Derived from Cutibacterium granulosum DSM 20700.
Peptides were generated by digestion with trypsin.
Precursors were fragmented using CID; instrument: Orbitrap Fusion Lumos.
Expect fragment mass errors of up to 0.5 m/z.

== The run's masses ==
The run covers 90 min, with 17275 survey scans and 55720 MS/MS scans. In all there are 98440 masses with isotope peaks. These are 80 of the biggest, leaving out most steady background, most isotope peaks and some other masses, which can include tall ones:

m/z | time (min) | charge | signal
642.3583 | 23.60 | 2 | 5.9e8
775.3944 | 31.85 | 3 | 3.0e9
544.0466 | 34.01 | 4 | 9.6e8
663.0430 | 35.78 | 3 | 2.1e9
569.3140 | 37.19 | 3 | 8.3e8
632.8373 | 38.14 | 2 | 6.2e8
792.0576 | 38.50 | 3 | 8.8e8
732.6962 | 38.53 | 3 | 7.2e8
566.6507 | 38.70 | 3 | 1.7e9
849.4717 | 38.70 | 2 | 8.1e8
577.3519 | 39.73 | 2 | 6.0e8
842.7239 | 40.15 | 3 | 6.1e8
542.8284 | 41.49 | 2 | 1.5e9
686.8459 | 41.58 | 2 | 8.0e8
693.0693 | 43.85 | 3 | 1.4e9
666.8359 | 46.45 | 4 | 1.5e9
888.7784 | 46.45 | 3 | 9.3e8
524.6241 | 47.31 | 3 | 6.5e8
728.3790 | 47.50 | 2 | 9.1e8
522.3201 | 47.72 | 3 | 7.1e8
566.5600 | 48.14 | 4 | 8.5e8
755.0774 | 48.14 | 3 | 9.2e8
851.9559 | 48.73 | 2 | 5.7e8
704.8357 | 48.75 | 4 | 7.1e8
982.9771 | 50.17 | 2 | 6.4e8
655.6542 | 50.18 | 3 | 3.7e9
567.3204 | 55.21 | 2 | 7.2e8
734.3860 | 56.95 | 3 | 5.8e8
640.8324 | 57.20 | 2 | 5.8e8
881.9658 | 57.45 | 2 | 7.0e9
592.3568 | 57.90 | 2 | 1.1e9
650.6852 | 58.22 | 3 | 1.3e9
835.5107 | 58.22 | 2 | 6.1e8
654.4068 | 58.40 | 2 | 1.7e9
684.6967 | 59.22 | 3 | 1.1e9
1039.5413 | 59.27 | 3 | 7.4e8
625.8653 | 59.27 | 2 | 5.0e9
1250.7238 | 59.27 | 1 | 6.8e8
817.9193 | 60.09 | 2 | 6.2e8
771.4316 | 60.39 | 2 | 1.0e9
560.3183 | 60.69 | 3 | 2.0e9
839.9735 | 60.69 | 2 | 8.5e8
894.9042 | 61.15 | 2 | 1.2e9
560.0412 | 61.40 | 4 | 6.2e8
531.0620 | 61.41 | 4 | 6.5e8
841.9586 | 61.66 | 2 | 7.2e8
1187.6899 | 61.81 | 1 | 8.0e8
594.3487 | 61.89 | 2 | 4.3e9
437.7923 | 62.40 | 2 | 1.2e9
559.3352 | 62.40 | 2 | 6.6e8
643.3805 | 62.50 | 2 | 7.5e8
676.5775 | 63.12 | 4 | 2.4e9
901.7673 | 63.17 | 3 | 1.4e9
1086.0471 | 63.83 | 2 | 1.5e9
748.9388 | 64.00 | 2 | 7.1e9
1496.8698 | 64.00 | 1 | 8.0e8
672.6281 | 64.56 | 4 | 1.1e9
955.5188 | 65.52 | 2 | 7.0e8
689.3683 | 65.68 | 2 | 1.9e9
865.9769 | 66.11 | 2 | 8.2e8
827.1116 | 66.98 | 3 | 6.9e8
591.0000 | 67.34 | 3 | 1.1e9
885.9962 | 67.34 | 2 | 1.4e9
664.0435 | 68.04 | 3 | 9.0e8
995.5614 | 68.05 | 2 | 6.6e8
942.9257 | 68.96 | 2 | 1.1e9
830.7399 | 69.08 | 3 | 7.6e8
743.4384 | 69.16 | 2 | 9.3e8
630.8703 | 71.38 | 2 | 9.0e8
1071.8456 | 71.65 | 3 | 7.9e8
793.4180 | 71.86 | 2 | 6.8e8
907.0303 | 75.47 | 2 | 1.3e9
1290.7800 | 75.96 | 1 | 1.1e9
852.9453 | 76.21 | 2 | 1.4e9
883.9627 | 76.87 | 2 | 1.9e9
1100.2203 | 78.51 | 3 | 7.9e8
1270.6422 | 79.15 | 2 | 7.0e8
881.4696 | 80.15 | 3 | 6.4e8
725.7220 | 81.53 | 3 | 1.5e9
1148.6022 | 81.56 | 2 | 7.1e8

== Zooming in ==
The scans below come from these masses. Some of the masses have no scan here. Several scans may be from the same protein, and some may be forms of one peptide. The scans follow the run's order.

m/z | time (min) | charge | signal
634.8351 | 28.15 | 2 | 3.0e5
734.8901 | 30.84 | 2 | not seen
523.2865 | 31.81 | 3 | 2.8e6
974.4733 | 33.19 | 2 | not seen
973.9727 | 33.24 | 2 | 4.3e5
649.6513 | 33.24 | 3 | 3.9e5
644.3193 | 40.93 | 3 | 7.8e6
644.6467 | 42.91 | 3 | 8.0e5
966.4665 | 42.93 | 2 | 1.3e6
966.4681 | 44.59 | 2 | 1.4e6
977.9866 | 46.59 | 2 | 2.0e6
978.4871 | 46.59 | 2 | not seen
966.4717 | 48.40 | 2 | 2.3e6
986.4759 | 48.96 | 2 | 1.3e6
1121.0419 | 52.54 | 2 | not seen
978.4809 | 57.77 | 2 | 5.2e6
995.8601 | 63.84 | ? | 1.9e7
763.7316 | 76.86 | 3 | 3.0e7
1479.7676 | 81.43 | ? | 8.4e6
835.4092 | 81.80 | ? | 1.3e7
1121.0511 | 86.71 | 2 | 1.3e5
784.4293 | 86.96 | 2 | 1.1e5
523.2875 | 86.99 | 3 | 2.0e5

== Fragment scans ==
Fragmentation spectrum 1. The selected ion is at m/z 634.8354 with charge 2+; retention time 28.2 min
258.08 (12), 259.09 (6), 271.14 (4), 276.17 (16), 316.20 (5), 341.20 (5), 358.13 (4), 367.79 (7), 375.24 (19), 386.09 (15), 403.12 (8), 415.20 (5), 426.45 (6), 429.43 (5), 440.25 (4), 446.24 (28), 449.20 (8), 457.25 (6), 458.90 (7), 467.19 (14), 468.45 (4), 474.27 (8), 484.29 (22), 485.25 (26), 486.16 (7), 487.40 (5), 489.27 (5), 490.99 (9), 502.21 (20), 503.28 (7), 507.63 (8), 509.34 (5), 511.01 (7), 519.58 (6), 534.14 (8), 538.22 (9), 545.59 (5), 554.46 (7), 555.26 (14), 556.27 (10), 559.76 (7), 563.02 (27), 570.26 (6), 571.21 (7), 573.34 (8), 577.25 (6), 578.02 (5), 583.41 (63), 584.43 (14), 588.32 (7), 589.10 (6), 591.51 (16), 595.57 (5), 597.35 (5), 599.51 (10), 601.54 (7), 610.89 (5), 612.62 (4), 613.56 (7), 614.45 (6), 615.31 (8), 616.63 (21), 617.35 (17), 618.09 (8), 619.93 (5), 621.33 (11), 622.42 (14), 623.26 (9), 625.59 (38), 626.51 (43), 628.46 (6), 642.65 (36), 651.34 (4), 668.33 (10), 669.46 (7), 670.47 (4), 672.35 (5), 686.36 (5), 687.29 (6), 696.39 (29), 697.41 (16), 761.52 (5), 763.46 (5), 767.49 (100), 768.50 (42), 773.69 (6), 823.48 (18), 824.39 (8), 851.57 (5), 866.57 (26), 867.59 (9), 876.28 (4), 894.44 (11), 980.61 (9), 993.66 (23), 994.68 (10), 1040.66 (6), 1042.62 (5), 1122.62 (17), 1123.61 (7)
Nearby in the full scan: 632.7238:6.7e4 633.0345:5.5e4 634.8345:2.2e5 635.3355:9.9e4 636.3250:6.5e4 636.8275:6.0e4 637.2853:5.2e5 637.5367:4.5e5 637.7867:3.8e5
Rank 1: SGSGNVAIHAVEK - 99%
Source protein: Glutamate dehydrogenase (H641_08250, U1GB31)
Identified fragments:
- 276.17: y2 +EK
- 446.24: y4 +AV
- 583.41: y5 +H
- 696.39: y6 +I
- 767.49: y7 +A
- 866.57: y8 +V
- 980.61: y9 +N
- 490.99: y9²⁺
- 563.02: y11²⁺ +SG
- 591.51: y12²⁺ +G
- 403.12: b5
- 502.21: b6 +V
- 573.34: b7 +A
- 686.36: b8 +I
- 823.48: b9 +H
- 894.44: b10 +A
- 993.66: b11 +V
- 1122.62: b12 +E
- 271.14: b4-H2O
- 386.09: b5-NH3
- 484.29: b6-H2O
- 485.25: b6-NH3
- 555.26: b7-H2O
- 668.33: b8-H2O
- 474.27: a6
- 375.24: y3 or a5
- 625.59: prec-H2O²⁺
- 486.16: b6-NH3+i
- 503.28: b6+i
- 584.43: y5+i
- 697.41: y6+i
- 768.50: y7+i
- 824.39: b9+i
- 867.59: y8+i
- 994.68: b11+i
- 1123.61: b12+i

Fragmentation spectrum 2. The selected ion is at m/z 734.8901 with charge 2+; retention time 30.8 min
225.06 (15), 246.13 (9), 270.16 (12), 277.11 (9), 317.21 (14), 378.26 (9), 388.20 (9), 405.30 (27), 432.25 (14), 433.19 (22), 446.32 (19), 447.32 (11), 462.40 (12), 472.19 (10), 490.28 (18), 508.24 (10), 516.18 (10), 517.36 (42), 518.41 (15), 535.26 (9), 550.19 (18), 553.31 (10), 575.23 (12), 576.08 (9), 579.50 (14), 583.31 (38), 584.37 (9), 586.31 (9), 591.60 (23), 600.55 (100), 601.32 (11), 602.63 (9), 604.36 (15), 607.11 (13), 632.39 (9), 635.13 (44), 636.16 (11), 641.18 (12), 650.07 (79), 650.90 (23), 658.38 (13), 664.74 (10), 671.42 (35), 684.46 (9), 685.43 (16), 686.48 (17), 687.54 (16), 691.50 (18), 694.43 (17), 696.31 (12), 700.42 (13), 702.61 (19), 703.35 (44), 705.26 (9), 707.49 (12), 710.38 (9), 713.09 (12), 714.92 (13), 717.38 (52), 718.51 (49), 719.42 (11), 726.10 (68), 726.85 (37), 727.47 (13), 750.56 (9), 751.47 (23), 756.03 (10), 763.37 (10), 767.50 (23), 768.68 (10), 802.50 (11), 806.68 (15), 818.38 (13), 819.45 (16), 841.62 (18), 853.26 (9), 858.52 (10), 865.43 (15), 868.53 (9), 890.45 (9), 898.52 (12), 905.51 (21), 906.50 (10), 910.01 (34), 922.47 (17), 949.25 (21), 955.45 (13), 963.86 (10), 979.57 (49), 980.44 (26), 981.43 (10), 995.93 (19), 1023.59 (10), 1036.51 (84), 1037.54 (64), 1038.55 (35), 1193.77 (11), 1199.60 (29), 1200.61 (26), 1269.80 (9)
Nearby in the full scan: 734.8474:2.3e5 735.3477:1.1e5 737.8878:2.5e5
Against scan 1, this peptide measures about 200.11 Da heavier. Recurring here: that scan's y4, y5, y6 and y7. Shifted by that mass: that scan's b9 to 1023.59 (b11 here), b11 to 1193.77 (b13 here).
Rank 1: TVSGSGNVAIHAVEK - 99%
Source protein: Glutamate dehydrogenase (H641_08250, U1GB31)
Identified fragments:
- 446.32: y4
- 583.31: y5 +H
- 696.31: y6 +I
- 767.50: y7 +A
- 1037.54: y10 +GNV
- 635.13: y13²⁺ +SGS
- 432.25: b5
- 1023.59: b11
- 1193.77: b13 +AV
- 270.16: b3-H2O
- 586.31: b7-NH3
- 868.53: b10-H2O
- 317.21: a4
- 684.46: y14²⁺ or b8-H2O
- 726.10: prec-H2O²⁺
- 726.85: prec-NH3²⁺
- 584.37: y5+i
- 768.68: y7+i
- 1038.55: y10+i

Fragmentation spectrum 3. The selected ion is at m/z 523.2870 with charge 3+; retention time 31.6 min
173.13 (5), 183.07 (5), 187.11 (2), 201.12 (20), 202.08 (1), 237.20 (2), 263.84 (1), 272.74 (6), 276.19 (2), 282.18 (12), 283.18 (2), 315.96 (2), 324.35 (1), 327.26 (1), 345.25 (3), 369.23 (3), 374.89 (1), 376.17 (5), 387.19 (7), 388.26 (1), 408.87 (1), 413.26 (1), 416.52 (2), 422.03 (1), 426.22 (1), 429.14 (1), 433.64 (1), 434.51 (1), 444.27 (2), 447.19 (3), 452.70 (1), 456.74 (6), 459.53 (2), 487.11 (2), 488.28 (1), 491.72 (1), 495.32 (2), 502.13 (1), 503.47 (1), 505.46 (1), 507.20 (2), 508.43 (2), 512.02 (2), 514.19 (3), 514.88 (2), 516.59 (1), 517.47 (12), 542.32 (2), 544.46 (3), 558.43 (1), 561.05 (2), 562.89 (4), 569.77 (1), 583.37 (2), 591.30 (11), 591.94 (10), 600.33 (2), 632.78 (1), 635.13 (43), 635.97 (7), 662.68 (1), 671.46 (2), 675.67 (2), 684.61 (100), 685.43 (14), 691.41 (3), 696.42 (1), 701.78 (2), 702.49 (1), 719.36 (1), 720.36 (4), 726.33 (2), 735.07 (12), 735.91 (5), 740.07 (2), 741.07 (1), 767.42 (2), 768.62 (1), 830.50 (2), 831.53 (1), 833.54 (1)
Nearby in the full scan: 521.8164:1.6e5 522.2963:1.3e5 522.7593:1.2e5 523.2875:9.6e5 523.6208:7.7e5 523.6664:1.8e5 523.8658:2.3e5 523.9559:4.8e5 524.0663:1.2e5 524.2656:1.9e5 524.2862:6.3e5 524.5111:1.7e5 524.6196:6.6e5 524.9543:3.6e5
Rank 1: VTVSGSGNVAIHAVEK - 99%
Source protein: Glutamate dehydrogenase (H641_08250, U1GB31)
Identified fragments:
- 562.89: y11²⁺
- 591.30: y12²⁺ +G
- 635.13: y13²⁺ +S
- 684.61: y14²⁺ +V
- 456.74: y14³⁺
- 735.07: y15²⁺ +T
- 201.12: b2 +VT
- 387.19: b4 +VS
- 183.07: b2-H2O
- 282.18: b3-H2O
- 369.23: b4-H2O
- 173.13: a2
- 517.47: prec-H2O³⁺
- 388.26: b4+i

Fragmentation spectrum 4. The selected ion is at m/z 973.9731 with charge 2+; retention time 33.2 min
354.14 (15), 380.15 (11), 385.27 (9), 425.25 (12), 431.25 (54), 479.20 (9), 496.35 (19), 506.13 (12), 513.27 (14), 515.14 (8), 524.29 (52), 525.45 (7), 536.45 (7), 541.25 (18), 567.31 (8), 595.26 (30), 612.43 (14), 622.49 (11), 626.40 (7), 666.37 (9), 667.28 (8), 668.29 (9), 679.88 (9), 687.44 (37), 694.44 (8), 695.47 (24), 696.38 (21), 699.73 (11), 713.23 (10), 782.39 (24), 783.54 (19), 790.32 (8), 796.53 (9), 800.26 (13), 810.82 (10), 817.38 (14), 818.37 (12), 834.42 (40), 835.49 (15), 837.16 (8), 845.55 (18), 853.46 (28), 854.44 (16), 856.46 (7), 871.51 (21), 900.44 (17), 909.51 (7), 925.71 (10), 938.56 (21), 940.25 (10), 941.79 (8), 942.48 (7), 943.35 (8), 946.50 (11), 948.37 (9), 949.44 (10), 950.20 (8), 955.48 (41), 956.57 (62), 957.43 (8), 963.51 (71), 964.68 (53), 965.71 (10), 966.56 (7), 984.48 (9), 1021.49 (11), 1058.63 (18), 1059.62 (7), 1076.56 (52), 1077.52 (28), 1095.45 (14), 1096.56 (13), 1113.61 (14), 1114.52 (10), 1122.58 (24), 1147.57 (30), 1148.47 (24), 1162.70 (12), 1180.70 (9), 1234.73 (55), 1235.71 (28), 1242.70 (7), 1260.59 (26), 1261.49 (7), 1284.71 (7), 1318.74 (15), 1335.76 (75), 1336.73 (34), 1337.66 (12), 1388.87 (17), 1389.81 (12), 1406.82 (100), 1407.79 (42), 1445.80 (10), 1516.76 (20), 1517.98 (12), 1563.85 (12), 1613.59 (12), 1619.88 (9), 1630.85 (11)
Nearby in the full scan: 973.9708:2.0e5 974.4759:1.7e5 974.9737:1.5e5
Rank 1: AANAGGVATSALEM[Oxidation]QQNAAR - 99%
Source protein: Glutamate dehydrogenase (H641_08250, U1GB31)
Identified fragments:
- 431.25: y4
- 687.44: y6 +QQ
- 834.42: y7 +M[Oxidation]
- 963.51: y8 +E
- 1076.56: y9 +L
- 1147.57: y10 +A
- 1234.73: y11 +S
- 1335.76: y12 +T
- 1406.82: y13 +A
- 1619.88: y16 +GGV
- 938.56: y19²⁺ +ANA
- 385.27: b5
- 541.25: b7 +GV
- 612.43: b8 +A
- 800.26: b10 +TS
- 871.51: b11 +A
- 984.48: b12 +L
- 1113.61: b13 +E
- 1260.59: b14 +M[Oxidation]
- 1516.76: b16 +QQ
- 1630.85: b17 +N
- 817.38: y7-NH3
- 946.50: y8-NH3
- 1058.63: y9-H2O
- 837.16: y17-H2O²⁺
- 425.25: b6-NH3
- 524.29: b7-NH3
- 595.26: b8-NH3
- 695.47: b9-H2O
- 853.46: b11-H2O
- 1242.70: b14-H2O
- 513.27: a7
- 1388.87: b15 or y13-H2O
- 525.45: b7-NH3+i
- 835.49: y7+i
- 964.68: y8+i
- 1077.52: y9+i
- 1114.52: b13+i
- 1148.47: y10+i
- 1235.71: y11+i
- 1261.49: b14+i
- 1336.73: y12+i
- 1407.79: y13+i

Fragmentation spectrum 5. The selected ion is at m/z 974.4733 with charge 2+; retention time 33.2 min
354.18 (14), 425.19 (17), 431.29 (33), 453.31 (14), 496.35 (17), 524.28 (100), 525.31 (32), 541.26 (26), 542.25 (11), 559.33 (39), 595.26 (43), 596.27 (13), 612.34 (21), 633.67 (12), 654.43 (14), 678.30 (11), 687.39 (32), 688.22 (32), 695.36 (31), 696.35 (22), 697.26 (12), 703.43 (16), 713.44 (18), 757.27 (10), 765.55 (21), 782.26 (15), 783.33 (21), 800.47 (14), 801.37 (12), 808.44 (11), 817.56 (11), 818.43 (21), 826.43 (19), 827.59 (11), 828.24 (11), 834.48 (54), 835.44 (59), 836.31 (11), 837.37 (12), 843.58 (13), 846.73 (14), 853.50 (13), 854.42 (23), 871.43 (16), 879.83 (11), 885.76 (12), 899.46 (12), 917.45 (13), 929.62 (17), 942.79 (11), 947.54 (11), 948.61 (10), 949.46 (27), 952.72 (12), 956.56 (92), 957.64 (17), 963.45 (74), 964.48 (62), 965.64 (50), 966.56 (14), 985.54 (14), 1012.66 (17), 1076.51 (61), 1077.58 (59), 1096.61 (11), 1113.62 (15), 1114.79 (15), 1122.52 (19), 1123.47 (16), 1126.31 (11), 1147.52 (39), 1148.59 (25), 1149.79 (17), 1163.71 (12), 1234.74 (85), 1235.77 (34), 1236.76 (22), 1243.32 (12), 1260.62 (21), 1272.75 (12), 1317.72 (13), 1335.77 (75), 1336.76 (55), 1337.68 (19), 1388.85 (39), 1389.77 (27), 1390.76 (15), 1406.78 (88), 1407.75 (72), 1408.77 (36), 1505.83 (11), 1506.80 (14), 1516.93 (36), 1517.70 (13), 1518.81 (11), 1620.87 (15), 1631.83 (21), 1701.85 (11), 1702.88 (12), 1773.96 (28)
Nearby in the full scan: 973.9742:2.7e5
Rank 1: AANAGGVATSALEM[Oxidation]QQNAAR picked at isotope +1 - 95%
Source protein: Glutamate dehydrogenase (H641_08250, U1GB31)
Identified fragments:
- 431.29: y4
- 559.33: y5 +Q
- 687.39: y6 +Q
- 834.48: y7 +M[Oxidation]
- 963.45: y8 +E
- 1076.51: y9 +L
- 1147.52: y10 +A
- 1234.74: y11 +S
- 1335.77: y12 +T
- 1406.78: y13 +A
- 1505.83: y14 +V
- 541.26: b7
- 612.34: b8 +A
- 713.44: b9 +T
- 800.47: b10 +S
- 871.43: b11 +A
- 1113.62: b13 +LE
- 1260.62: b14 +M[Oxidation]
- 1388.85: b15 +Q
- 1516.93: b16 +Q
- 1701.85: b18 +NA
- 1317.72: y12-H2O
- 425.19: b6-NH3
- 524.28: b7-NH3
- 595.26: b8-NH3
- 695.36: b9-H2O
- 853.50: b11-H2O
- 854.42: b11-NH3
- 1096.61: b13-NH3
- 525.31: b7-NH3+i
- 542.25: b7+i
- 596.27: b8-NH3+i
- 1148.59: y10+i
- 1235.77: y11+i
- 1336.76: y12+i
- 1389.77: b15+i
- 1407.75: y13+i
- 1702.88: b18+i

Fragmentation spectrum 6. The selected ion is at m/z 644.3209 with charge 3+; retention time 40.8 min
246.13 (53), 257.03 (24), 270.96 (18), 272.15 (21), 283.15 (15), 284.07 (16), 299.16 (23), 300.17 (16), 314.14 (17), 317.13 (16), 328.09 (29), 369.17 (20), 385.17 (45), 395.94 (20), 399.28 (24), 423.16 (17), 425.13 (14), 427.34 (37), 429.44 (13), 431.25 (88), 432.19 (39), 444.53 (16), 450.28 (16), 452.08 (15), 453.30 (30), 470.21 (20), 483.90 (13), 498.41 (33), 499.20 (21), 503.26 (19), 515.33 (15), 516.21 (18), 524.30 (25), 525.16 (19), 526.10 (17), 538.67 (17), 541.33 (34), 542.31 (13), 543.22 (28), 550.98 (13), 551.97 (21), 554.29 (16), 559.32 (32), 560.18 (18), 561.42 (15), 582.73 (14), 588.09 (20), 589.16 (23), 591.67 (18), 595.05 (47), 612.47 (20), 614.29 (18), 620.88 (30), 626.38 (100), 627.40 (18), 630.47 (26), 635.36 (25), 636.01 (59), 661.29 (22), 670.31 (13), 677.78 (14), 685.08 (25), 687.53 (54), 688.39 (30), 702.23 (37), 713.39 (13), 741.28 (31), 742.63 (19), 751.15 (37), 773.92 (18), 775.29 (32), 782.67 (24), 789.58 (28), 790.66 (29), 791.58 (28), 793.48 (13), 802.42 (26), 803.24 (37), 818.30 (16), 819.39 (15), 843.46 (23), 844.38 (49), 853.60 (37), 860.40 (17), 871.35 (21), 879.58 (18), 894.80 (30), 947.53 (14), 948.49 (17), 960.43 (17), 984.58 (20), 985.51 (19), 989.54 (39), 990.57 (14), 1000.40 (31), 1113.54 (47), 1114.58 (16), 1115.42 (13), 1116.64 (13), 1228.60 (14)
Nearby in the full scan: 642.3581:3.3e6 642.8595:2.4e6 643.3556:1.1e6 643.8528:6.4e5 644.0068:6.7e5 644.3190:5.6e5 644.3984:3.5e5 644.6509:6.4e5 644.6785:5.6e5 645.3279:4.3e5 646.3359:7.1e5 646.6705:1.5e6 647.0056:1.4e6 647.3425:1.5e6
Against scan 4, this peptide measures about 15.99 Da lighter. Recurring here: scan 4's b5, b7, b11, b12, b13 and y4. Moved by the same mass: scan 4's y7 to 818.30, y8 to 947.53.
Rank 1: AANAGGVATSALEMQQNAAR - 99%
Source protein: Glutamate dehydrogenase (H641_08250, U1GB31)
Identified fragments:
- 246.13: y2 +AR
- 317.13: y3 +A
- 431.25: y4 +N
- 559.32: y5 +Q
- 818.30: y7 +MQ
- 947.53: y8 +E
- 773.92: y15²⁺
- 802.42: y16²⁺ +G
- 328.09: b4
- 385.17: b5 +G
- 541.33: b7 +GV
- 713.39: b9 +AT
- 871.35: b11 +SA
- 984.58: b12 +L
- 1113.54: b13 +E
- 751.15: b16²⁺ +MQQ
- 843.46: b18²⁺ +NA
- 299.16: y3-H2O
- 670.31: y6-NH3
- 524.30: b7-NH3
- 427.34: b11-H2O²⁺
- 1114.58: b13+i

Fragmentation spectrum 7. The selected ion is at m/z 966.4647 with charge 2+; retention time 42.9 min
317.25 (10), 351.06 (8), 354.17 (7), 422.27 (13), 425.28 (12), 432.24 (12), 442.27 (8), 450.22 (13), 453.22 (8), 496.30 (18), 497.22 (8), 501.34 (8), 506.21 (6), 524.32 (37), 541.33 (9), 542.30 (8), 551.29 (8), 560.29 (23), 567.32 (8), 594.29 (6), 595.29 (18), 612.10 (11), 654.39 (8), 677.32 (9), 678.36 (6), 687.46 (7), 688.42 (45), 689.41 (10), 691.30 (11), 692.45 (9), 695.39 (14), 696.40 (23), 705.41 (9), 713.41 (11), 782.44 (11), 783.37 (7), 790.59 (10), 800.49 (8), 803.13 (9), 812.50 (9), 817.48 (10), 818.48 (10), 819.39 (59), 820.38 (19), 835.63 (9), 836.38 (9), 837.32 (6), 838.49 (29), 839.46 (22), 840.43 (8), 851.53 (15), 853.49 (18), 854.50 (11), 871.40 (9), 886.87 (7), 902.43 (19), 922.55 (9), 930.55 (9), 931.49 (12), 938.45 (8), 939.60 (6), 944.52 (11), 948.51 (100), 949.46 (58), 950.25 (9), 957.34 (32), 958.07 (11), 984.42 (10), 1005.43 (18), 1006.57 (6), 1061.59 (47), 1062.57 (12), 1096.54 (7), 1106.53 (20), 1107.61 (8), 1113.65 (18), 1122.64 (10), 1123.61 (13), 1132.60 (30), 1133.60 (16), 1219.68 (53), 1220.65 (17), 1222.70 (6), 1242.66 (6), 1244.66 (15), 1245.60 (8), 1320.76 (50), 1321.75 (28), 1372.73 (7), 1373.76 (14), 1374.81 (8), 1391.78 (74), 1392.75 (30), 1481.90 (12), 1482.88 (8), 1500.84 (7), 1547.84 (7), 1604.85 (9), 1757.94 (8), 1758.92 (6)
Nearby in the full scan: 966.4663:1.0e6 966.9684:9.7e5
Relative to scan 6, the neutral mass is about 0.97 Da heavier. Recurring here: scan 6's b7, b9, b11, b13 and y3.
Rank 1: AANAGGVATSALEMQQN[Deamidated]AAR - 95%
Source protein: Glutamate dehydrogenase (H641_08250, U1GB31)
Identified fragments:
- 317.25: y3 +AAR
- 432.24: y4 +N[Deamidated]
- 560.29: y5 +Q
- 688.42: y6 +Q
- 819.39: y7 +M
- 948.51: y8 +E
- 1061.59: y9 +L
- 1132.60: y10 +A
- 1219.68: y11 +S
- 1320.76: y12 +T
- 1391.78: y13 +A
- 1547.84: y15 +GV
- 1604.85: y16 +G
- 803.13: y16²⁺
- 838.49: y17²⁺ +A
- 442.27: b6
- 541.33: b7 +V
- 713.41: b9 +AT
- 800.49: b10 +S
- 871.40: b11 +A
- 1113.65: b13 +LE
- 1244.66: b14 +M
- 1372.73: b15 +Q
- 1500.84: b16 +Q
- 1757.94: b19 +N[Deamidated]AA
- 1373.76: y13-H2O
- 687.46: y13-H2O²⁺
- 425.28: b6-NH3
- 524.32: b7-NH3
- 594.29: b8-H2O
- 595.29: b8-NH3
- 695.39: b9-H2O
- 696.40: b9-NH3
- 782.44: b10-H2O
- 853.49: b11-H2O
- 1096.54: b13-NH3
- 957.34: prec-H2O²⁺
- 689.41: y6+i
- 820.38: y7+i
- 949.46: y8+i
- 1062.57: y9+i
- 1133.60: y10+i
- 1220.65: y11+i
- 1245.60: b14+i
- 1321.75: y12+i
- 1392.75: y13+i
- 1758.92: b19+i

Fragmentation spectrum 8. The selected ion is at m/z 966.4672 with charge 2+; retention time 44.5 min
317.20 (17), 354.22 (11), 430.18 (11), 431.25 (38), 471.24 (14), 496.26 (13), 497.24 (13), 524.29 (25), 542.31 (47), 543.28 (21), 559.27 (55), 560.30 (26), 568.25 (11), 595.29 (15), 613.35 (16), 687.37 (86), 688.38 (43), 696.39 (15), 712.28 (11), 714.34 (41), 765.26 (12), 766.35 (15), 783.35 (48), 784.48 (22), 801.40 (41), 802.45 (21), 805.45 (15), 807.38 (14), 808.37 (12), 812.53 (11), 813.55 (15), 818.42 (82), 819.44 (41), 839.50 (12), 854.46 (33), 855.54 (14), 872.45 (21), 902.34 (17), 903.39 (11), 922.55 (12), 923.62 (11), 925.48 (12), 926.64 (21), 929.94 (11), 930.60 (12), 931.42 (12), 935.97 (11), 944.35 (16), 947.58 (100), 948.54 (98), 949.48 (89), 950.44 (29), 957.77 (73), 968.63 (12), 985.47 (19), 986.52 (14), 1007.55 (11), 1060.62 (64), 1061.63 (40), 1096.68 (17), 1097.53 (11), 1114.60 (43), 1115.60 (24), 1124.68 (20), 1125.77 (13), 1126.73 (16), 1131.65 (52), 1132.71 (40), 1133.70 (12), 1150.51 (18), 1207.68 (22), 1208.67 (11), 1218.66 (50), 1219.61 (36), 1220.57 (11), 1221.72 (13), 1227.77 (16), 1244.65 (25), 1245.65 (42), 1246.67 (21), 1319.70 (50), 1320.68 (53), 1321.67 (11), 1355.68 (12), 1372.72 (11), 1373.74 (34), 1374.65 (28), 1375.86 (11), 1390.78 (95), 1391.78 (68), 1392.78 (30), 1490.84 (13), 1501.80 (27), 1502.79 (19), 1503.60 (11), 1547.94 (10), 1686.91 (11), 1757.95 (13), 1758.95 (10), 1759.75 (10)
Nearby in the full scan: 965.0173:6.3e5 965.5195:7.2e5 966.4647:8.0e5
Compared with scan 6, the neutral mass is about 0.98 Da heavier. Recurring here: that scan's y3, y4, y5, y7 and y8.
Rank 1: AAN[Deamidated]AGGVATSALEMQQNAAR - 90%
Source protein: Glutamate dehydrogenase (H641_08250, U1GB31)
Identified fragments:
- 317.20: y3 +AAR
- 431.25: y4 +N
- 559.27: y5 +Q
- 687.37: y6 +Q
- 818.42: y7 +M
- 947.58: y8 +E
- 1060.62: y9 +L
- 1131.65: y10 +A
- 1218.66: y11 +S
- 1319.70: y12 +T
- 1390.78: y13 +A
- 542.31: b7
- 613.35: b8 +A
- 714.34: b9 +T
- 801.40: b10 +S
- 872.45: b11 +A
- 985.47: b12 +L
- 1114.60: b13 +E
- 1245.65: b14 +M
- 1373.74: b15 +Q
- 1501.80: b16 +Q
- 1686.91: b18 +NA
- 1757.95: b19 +A
- 1372.72: y13-H2O
- 524.29: b7-H2O
- 595.29: b8-H2O
- 696.39: b9-H2O
- 854.46: b11-H2O
- 1096.68: b13-H2O
- 1355.68: b15-H2O
- 957.77: prec-H2O²⁺
- 543.28: b7+i
- 560.30: y5+i
- 688.38: y6+i
- 802.45: b10+i
- 819.44: y7+i
- 855.54: b11-H2O+i
- 986.52: b12+i
- 1061.63: y9+i
- 1115.60: b13+i
- 1132.71: y10+i
- 1219.61: y11+i
- 1246.67: b14+i
- 1374.65: b15+i
- 1391.78: y13+i
- 1502.79: b16+i
- 1758.95: b19+i

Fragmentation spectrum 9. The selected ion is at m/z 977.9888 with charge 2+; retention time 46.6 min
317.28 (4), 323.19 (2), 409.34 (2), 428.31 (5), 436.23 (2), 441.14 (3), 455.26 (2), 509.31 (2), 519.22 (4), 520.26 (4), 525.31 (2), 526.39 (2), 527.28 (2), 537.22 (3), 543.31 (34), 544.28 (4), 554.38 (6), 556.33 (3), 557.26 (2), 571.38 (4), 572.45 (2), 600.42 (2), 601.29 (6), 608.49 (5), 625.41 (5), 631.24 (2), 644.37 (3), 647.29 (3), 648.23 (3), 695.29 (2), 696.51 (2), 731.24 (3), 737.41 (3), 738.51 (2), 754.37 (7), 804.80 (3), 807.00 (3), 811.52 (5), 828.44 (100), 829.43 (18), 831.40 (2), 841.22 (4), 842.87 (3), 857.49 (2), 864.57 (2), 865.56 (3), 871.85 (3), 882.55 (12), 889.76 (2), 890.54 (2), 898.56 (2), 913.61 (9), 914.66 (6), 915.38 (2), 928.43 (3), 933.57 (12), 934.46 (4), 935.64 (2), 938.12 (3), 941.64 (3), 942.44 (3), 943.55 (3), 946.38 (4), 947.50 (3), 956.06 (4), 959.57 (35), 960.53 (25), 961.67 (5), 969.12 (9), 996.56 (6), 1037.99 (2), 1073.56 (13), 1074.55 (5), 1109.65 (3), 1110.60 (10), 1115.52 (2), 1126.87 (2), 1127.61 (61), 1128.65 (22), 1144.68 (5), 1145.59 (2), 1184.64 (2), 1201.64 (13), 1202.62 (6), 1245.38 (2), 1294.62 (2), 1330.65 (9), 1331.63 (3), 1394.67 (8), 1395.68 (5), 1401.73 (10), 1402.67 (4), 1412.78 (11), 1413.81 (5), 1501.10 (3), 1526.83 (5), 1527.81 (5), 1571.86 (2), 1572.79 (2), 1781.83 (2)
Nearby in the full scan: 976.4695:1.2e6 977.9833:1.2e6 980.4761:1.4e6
Rank 1: NGVIAVAEGANMPSTPEAAR - 99%
Source protein: Glutamate dehydrogenase (H641_08250, U1GB31)
Identified fragments:
- 317.28: y3 +AAR
- 543.31: y5 +PE
- 644.37: y6 +T
- 828.44: y8 +PS
- 959.57: y9 +M
- 1073.56: y10 +N
- 1144.68: y11 +A
- 1201.64: y12 +G
- 601.29: y12²⁺
- 1330.65: y13 +E
- 1401.73: y14 +A
- 1571.86: y16 +AV
- 455.26: b5
- 554.38: b6 +V
- 625.41: b7 +A
- 754.37: b8 +E
- 811.52: b9 +G
- 882.55: b10 +A
- 996.56: b11 +N
- 1127.61: b12 +M
- 1412.78: b15 +PST
- 428.31: y4-H2O
- 525.31: y5-H2O
- 942.44: y9-NH3
- 608.49: b7-NH3
- 737.41: b8-NH3
- 864.57: b10-H2O
- 865.56: b10-NH3
- 1109.65: b12-H2O
- 1110.60: b12-NH3
- 1294.62: b14-NH3
- 1394.67: b15-H2O
- 969.12: prec-H2O²⁺
- 544.28: y5+i
- 829.43: y8+i
- 960.53: y9+i
- 1074.55: y10+i
- 1128.65: b12+i
- 1145.59: y11+i
- 1202.62: y12+i
- 1331.63: y13+i
- 1402.67: y14+i
- 1413.81: b15+i
- 1572.79: y16+i

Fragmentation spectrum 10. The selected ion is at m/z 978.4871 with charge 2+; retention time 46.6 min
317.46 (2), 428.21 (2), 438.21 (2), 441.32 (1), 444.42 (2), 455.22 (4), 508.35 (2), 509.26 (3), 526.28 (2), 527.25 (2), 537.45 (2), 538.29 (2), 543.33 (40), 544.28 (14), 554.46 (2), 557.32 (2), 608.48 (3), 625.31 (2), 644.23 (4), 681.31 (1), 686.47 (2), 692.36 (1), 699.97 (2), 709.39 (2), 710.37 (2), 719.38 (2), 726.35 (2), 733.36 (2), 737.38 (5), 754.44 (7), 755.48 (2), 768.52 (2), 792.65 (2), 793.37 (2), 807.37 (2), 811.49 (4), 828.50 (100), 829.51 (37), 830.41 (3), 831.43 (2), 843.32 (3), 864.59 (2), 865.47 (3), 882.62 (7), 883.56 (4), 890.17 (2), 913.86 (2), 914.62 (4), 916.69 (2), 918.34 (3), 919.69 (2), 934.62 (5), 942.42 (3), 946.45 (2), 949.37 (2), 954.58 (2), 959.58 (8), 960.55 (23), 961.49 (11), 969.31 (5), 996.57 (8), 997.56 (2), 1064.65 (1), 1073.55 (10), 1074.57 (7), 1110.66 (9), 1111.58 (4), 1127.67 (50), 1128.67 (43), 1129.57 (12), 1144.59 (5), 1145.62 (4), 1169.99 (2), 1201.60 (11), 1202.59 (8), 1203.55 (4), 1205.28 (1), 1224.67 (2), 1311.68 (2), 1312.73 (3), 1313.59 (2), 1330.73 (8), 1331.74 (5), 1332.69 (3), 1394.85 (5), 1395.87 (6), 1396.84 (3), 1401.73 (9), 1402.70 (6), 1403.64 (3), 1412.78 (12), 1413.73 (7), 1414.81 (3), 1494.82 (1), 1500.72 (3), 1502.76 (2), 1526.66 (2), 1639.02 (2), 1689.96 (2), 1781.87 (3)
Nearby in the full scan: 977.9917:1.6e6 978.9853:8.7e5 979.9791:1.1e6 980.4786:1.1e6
Rank 1: NGVIAVAEGANMPSTPEAAR picked at isotope +1 - 99%
Source protein: Glutamate dehydrogenase (H641_08250, U1GB31)
Identified fragments:
- 543.33: y5
- 828.50: y8 +PST
- 959.58: y9 +M
- 1073.55: y10 +N
- 1144.59: y11 +A
- 1201.60: y12 +G
- 1330.73: y13 +E
- 1401.73: y14 +A
- 1500.72: y15 +V
- 455.22: b5
- 625.31: b7 +VA
- 754.44: b8 +E
- 882.62: b10 +GA
- 996.57: b11 +N
- 1127.67: b12 +M
- 1224.67: b13 +P
- 1311.68: b14 +S
- 1412.78: b15 +T
- 428.21: y4-H2O
- 942.42: y9-NH3
- 1312.73: y13-H2O
- 608.48: b7-NH3
- 737.38: b8-NH3
- 865.47: b10-NH3
- 1110.66: b12-NH3
- 1394.85: b15-H2O
- 1395.87: b15-NH3
- 544.28: y5+i
- 755.48: b8+i
- 829.51: y8+i
- 883.56: b10+i
- 997.56: b11+i
- 1074.57: y10+i
- 1111.58: b12-NH3+i
- 1128.67: b12+i
- 1145.62: y11+i
- 1202.59: y12+i
- 1331.74: y13+i
- 1396.84: b15-NH3+i
- 1402.70: y14+i
- 1413.73: b15+i

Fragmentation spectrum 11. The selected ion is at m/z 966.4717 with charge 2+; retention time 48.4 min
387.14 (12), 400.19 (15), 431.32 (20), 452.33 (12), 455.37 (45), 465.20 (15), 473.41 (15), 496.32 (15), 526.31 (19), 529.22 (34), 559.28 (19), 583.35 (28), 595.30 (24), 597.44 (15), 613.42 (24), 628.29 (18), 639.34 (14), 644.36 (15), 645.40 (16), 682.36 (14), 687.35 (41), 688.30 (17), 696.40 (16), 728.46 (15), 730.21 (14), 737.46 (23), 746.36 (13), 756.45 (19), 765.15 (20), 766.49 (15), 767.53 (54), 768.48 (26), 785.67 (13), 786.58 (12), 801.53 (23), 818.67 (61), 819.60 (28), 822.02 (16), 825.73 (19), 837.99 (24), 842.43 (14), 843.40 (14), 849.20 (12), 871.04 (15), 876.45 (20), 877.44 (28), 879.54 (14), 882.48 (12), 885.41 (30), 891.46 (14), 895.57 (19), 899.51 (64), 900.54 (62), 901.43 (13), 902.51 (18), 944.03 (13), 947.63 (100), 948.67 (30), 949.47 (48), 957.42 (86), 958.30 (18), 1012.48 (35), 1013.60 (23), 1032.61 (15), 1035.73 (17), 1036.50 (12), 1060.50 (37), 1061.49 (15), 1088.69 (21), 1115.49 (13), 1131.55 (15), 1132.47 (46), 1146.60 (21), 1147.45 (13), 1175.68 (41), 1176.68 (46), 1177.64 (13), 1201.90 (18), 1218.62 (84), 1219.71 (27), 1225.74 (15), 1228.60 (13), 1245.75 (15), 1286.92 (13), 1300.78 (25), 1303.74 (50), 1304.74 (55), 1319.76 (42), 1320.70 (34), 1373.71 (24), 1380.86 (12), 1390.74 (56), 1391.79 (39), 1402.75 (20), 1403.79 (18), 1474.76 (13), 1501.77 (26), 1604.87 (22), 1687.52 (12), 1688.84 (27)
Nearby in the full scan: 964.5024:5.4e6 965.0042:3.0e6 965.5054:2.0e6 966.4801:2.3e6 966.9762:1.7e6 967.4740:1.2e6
The same precursor as scan 8, but 4 min later. Shared peaks include scan 8's y6, y7, y8, y9, y10, y11, y12 and y13.
Rank 1: AAN[Deamidated]AGGVATSALEMQQNAAR - 90%
Source protein: Glutamate dehydrogenase (H641_08250, U1GB31)
Identified fragments:
- 431.32: y4
- 559.28: y5 +Q
- 687.35: y6 +Q
- 818.67: y7 +M
- 947.63: y8 +E
- 1060.50: y9 +L
- 1131.55: y10 +A
- 1218.62: y11 +S
- 1319.76: y12 +T
- 1390.74: y13 +A
- 837.99: y17²⁺
- 895.57: y18²⁺ +N[Deamidated]
- 613.42: b8
- 1245.75: b14
- 1373.71: b15 +Q
- 1501.77: b16 +Q
- 595.30: b8-H2O
- 696.40: b9-H2O
- 1228.60: b14-NH3
- 957.42: prec-H2O²⁺
- 688.30: y6+i
- 819.60: y7+i
- 948.67: y8+i
- 1061.49: y9+i
- 1219.71: y11+i
- 1320.70: y12+i
- 1391.79: y13+i

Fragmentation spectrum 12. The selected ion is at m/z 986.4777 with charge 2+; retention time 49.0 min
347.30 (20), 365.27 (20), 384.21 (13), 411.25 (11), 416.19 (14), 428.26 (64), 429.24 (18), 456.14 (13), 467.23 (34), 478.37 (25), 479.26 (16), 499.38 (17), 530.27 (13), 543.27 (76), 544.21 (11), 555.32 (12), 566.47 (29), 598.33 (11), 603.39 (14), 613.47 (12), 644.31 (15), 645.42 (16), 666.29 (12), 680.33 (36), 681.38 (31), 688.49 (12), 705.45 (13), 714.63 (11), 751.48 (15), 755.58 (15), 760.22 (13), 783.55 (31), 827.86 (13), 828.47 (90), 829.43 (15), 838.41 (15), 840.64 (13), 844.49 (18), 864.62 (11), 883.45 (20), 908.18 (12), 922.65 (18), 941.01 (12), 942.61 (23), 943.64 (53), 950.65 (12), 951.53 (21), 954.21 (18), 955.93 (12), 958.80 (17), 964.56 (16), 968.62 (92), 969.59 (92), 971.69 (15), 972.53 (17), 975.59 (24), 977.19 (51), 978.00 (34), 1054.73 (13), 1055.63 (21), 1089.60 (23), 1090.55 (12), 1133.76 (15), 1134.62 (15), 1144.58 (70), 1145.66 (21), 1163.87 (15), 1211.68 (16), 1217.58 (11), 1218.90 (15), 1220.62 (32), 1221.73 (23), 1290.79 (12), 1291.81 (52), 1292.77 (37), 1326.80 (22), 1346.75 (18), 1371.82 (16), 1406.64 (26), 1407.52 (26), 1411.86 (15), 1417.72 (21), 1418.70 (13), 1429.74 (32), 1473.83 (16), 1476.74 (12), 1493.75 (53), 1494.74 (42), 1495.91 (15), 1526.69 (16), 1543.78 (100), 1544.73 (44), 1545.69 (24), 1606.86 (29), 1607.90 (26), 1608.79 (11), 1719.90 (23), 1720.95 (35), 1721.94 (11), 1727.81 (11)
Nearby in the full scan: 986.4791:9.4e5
Compared with scan 9, this peptide measures about 16.98 Da heavier. Shared peaks include scan 9's y5, y6 and y8. Shifted by that mass: that scan's b12 to 1144.58, b15 to 1429.74.
Rank 1: N[Deamidated]GVIAVAEGANM[Oxidation]PSTPEAAR - 90%
Source protein: Glutamate dehydrogenase (H641_08250, U1GB31)
Identified fragments:
- 543.27: y5
- 644.31: y6 +T
- 828.47: y8 +PS
- 975.59: y9 +M[Oxidation]
- 1089.60: y10 +N
- 1217.58: y12 +GA
- 1346.75: y13 +E
- 1417.72: y14 +A
- 456.14: b5
- 555.32: b6 +V
- 755.58: b8 +AE
- 883.45: b10 +GA
- 1144.58: b12 +NM[Oxidation]
- 1429.74: b15 +PST
- 1526.69: b16 +P
- 598.33: a7
- 428.26: a5 or y4-H2O
- 977.19: prec-H2O²⁺
- 544.21: y5+i
- 829.43: y8+i
- 1090.55: y10+i
- 1145.66: b12+i
- 1418.70: y14+i

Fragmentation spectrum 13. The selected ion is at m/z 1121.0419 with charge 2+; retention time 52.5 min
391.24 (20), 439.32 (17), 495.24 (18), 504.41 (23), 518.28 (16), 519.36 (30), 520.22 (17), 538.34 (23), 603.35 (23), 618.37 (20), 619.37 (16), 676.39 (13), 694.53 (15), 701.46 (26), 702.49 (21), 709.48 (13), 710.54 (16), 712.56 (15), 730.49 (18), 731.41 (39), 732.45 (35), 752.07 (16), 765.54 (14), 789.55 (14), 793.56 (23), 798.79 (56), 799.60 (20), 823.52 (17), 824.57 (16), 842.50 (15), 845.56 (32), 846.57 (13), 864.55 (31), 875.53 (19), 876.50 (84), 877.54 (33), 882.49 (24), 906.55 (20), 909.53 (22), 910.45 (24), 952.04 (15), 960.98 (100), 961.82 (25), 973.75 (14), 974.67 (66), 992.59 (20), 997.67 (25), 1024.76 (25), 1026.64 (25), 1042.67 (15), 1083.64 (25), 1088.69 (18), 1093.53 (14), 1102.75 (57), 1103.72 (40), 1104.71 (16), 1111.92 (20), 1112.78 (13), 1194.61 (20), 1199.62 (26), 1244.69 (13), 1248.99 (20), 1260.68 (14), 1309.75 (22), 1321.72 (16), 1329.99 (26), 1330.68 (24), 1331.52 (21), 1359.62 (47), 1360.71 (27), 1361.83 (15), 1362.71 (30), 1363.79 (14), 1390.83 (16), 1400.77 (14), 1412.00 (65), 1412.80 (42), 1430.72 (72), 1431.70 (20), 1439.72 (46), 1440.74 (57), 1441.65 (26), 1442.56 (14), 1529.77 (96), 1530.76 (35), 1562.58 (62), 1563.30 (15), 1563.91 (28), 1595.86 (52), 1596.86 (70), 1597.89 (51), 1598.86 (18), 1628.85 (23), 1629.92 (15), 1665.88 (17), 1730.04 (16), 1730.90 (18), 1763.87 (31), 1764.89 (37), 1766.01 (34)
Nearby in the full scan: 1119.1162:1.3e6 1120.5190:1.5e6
Rank 1: AQALGATVVAC[Carbamidomethyl]SDSSGYVIDEK - 99%
Source protein: Glutamate dehydrogenase (H641_08250, U1GB31)
Identified fragments:
- 391.24: y3 +DEK
- 504.41: y4 +I
- 603.35: y5 +V
- 823.52: y7 +GY
- 910.45: y8 +S
- 997.67: y9 +S
- 1199.62: y11 +SD
- 1359.62: y12 +C[Carbamidomethyl]
- 1430.72: y13 +A
- 1529.77: y14 +V
- 765.54: y14²⁺
- 1628.85: y15 +V
- 1730.04: y16 +T
- 712.56: b8
- 882.49: b10 +VA
- 1042.67: b11 +C[Carbamidomethyl]
- 1244.69: b13 +SD
- 495.24: b6-NH3
- 694.53: b8-H2O
- 793.56: b9-H2O
- 864.55: b10-H2O
- 1400.77: b15-H2O
- 1360.71: y12+i
- 1431.70: y13+i
- 1530.76: y14+i
- 1629.92: y15+i
- 1730.90: y16+i

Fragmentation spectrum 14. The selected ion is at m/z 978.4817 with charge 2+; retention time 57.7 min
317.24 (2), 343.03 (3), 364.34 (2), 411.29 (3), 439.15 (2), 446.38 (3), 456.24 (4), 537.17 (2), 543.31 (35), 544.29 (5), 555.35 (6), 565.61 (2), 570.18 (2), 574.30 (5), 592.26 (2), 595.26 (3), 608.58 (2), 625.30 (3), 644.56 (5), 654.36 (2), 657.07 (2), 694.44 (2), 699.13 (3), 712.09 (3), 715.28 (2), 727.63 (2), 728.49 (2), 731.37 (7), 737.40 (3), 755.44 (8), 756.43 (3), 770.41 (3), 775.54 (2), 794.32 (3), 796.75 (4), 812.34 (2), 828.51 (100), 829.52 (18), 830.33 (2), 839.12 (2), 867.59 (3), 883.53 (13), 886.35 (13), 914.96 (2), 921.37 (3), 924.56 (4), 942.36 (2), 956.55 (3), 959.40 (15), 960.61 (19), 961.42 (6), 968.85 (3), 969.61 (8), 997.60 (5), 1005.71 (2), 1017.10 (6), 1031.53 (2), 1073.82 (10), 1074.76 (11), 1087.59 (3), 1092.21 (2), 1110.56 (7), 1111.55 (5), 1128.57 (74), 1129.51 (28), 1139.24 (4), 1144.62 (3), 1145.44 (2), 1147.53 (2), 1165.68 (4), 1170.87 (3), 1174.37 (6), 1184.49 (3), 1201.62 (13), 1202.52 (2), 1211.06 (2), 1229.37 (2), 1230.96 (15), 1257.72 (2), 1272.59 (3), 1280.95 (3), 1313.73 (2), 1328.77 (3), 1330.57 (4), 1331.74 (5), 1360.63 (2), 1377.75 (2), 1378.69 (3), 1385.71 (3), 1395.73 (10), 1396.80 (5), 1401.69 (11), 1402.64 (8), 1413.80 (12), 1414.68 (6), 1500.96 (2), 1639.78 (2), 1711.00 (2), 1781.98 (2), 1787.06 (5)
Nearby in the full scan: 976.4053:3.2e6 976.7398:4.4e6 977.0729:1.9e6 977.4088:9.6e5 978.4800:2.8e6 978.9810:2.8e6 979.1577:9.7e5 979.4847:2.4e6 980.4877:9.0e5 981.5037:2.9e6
Compared with scan 9, the neutral mass is about 0.99 Da heavier. Shared peaks include that scan's y3, y5, y8, y9, y11, y12, y13 and y14.
Rank 1: N[Deamidated]GVIAVAEGANMPSTPEAAR - 95%
Source protein: Glutamate dehydrogenase (H641_08250, U1GB31)
Identified fragments:
- 317.24: y3 +AAR
- 446.38: y4 +E
- 543.31: y5 +P
- 731.37: y7 +ST
- 828.51: y8 +P
- 959.40: y9 +M
- 1144.62: y11 +AN
- 1201.62: y12 +G
- 1330.57: y13 +E
- 1401.69: y14 +A
- 456.24: b5
- 555.35: b6 +V
- 755.44: b8 +AE
- 883.53: b10 +GA
- 997.60: b11 +N
- 1128.57: b12 +M
- 1413.80: b15 +PST
- 1639.78: b17 +PE
- 1781.98: b19 +AA
- 737.40: b8-H2O
- 1110.56: b12-H2O
- 1395.73: b15-H2O
- 1385.71: a15
- 969.61: prec-H2O²⁺
- 544.29: y5+i
- 756.43: b8+i
- 829.52: y8+i
- 1129.51: b12+i
- 1145.44: y11+i
- 1202.52: y12+i
- 1402.64: y14+i
- 1414.68: b15+i

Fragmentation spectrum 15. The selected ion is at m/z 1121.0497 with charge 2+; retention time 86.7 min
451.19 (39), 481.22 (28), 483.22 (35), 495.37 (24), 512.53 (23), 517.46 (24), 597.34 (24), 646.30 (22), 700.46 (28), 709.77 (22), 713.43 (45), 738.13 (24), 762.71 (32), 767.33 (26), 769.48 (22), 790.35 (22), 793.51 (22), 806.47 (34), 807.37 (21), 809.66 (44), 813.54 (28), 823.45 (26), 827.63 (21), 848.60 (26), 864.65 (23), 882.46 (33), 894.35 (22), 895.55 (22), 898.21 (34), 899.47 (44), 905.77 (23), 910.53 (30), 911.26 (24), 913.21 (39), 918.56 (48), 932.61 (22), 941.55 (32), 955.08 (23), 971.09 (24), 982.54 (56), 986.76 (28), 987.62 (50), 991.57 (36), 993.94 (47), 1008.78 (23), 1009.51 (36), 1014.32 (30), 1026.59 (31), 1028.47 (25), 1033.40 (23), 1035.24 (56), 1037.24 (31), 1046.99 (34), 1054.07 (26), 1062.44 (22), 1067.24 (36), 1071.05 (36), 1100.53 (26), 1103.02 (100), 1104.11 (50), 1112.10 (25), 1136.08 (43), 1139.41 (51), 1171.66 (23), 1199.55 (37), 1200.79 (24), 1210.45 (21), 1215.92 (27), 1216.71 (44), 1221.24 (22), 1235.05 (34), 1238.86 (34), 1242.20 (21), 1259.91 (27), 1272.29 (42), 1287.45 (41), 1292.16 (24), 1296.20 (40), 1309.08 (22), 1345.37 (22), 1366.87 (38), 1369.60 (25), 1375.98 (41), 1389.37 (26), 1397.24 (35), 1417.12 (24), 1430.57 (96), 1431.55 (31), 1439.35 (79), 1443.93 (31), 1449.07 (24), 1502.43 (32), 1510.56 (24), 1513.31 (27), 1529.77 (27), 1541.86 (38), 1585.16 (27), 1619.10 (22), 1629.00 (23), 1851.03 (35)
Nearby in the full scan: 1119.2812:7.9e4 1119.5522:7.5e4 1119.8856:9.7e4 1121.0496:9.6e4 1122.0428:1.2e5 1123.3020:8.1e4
Same precursor as scan 13, but 34 min later. The peaks in common include that scan's b10, y7, y8, y11, y13 and y14.
Rank 1: AQALGATVVAC[Carbamidomethyl]SDSSGYVIDEK - 90%
Source protein: Glutamate dehydrogenase (H641_08250, U1GB31)
Identified fragments:
- 823.45: y7
- 910.53: y8 +S
- 1199.55: y11 +SDS
- 1430.57: y13 +AC[Carbamidomethyl]
- 1529.77: y14 +V
- 512.53: b6
- 882.46: b10
- 1851.03: b19
- 495.37: b6-NH3
- 793.51: b9-H2O
- 1112.10: prec-H2O²⁺
- 1431.55: y13+i

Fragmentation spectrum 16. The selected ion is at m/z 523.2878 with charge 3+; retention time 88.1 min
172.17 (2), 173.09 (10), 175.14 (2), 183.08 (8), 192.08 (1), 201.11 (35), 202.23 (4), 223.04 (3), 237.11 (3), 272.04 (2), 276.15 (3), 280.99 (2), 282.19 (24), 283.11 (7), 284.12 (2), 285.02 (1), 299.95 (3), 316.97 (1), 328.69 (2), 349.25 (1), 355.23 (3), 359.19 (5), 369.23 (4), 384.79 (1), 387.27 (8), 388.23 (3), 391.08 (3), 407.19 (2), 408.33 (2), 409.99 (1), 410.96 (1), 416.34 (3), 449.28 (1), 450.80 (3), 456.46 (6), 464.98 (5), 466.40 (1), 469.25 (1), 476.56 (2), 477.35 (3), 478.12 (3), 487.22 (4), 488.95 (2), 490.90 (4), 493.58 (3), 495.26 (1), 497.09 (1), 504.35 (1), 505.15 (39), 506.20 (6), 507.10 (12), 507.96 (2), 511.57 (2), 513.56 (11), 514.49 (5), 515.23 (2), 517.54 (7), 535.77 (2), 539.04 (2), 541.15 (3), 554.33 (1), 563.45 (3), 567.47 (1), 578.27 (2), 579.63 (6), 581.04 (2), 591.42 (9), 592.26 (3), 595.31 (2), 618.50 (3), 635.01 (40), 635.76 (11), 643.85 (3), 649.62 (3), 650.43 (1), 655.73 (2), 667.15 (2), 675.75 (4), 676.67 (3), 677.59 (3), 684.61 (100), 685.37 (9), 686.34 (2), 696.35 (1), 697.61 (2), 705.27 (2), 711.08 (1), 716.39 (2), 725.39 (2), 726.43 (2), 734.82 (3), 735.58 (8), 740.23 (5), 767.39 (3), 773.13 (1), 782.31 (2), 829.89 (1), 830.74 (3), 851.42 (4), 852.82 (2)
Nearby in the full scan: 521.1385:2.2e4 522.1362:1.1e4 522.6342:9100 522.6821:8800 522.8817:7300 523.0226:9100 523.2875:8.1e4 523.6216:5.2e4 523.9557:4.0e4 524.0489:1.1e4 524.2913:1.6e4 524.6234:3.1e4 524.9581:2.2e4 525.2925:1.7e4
Same precursor as scan 3, but 56 min later. Shared peaks include that scan's b2, b4, y12²⁺, y13²⁺ and y14²⁺.
Rank 1: VTVSGSGNVAIHAVEK - 99%
Source protein: Glutamate dehydrogenase (H641_08250, U1GB31)
Identified fragments:
- 276.15: y2 +EK
- 767.39: y7
- 591.42: y12²⁺
- 635.01: y13²⁺ +S
- 684.61: y14²⁺ +V
- 201.11: b2 +VT
- 387.27: b4 +VS
- 183.08: b2-H2O
- 282.19: b3-H2O
- 173.09: a2

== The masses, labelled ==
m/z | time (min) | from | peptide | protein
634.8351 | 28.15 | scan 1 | SGSGNVAIHAVEK | Glutamate dehydrogenase (U1GB31)
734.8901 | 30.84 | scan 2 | TVSGSGNVAIHAVEK | Glutamate dehydrogenase (U1GB31)
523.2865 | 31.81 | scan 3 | VTVSGSGNVAIHAVEK | Glutamate dehydrogenase (U1GB31)
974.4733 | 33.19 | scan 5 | AANAGGVATSALEM[Oxidation]QQNAAR picked at isotope +1 | Glutamate dehydrogenase (U1GB31)
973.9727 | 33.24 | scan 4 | AANAGGVATSALEM[Oxidation]QQNAAR | Glutamate dehydrogenase (U1GB31)
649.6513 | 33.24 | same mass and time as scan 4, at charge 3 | AANAGGVATSALEM[Oxidation]QQNAAR | Glutamate dehydrogenase (U1GB31)
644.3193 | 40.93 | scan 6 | AANAGGVATSALEMQQNAAR | Glutamate dehydrogenase (U1GB31)
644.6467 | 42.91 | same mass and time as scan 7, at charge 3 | AANAGGVATSALEMQQN[Deamidated]AAR | Glutamate dehydrogenase (U1GB31)
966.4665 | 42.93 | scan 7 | AANAGGVATSALEMQQN[Deamidated]AAR | Glutamate dehydrogenase (U1GB31)
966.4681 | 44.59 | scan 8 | AAN[Deamidated]AGGVATSALEMQQNAAR | Glutamate dehydrogenase (U1GB31)
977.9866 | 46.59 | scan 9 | NGVIAVAEGANMPSTPEAAR | Glutamate dehydrogenase (U1GB31)
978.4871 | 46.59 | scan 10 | NGVIAVAEGANMPSTPEAAR picked at isotope +1 | Glutamate dehydrogenase (U1GB31)
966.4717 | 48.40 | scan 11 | AAN[Deamidated]AGGVATSALEMQQNAAR | Glutamate dehydrogenase (U1GB31)
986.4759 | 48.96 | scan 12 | N[Deamidated]GVIAVAEGANM[Oxidation]PSTPEAAR | Glutamate dehydrogenase (U1GB31)
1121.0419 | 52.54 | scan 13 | AQALGATVVAC[Carbamidomethyl]SDSSGYVIDEK | Glutamate dehydrogenase (U1GB31)
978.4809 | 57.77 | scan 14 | N[Deamidated]GVIAVAEGANMPSTPEAAR | Glutamate dehydrogenase (U1GB31)
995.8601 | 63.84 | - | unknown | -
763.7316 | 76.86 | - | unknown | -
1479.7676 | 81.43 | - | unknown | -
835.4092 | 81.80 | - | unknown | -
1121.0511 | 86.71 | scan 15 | AQALGATVVAC[Carbamidomethyl]SDSSGYVIDEK | Glutamate dehydrogenase (U1GB31)
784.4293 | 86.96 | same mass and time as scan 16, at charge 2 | VTVSGSGNVAIHAVEK | Glutamate dehydrogenase (U1GB31)
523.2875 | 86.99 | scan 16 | VTVSGSGNVAIHAVEK | Glutamate dehydrogenase (U1GB31)

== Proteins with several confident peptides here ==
- Scans 1, 2, 3, 4, 5, 6, 7, 8, 9, 10, 11, 12, 13, 14, 15 and 16: 6 peptides of Glutamate dehydrogenase (H641_08250, U1GB31). These scans cover residues 234-271, 335-354 and 368-387 of its 445 residues.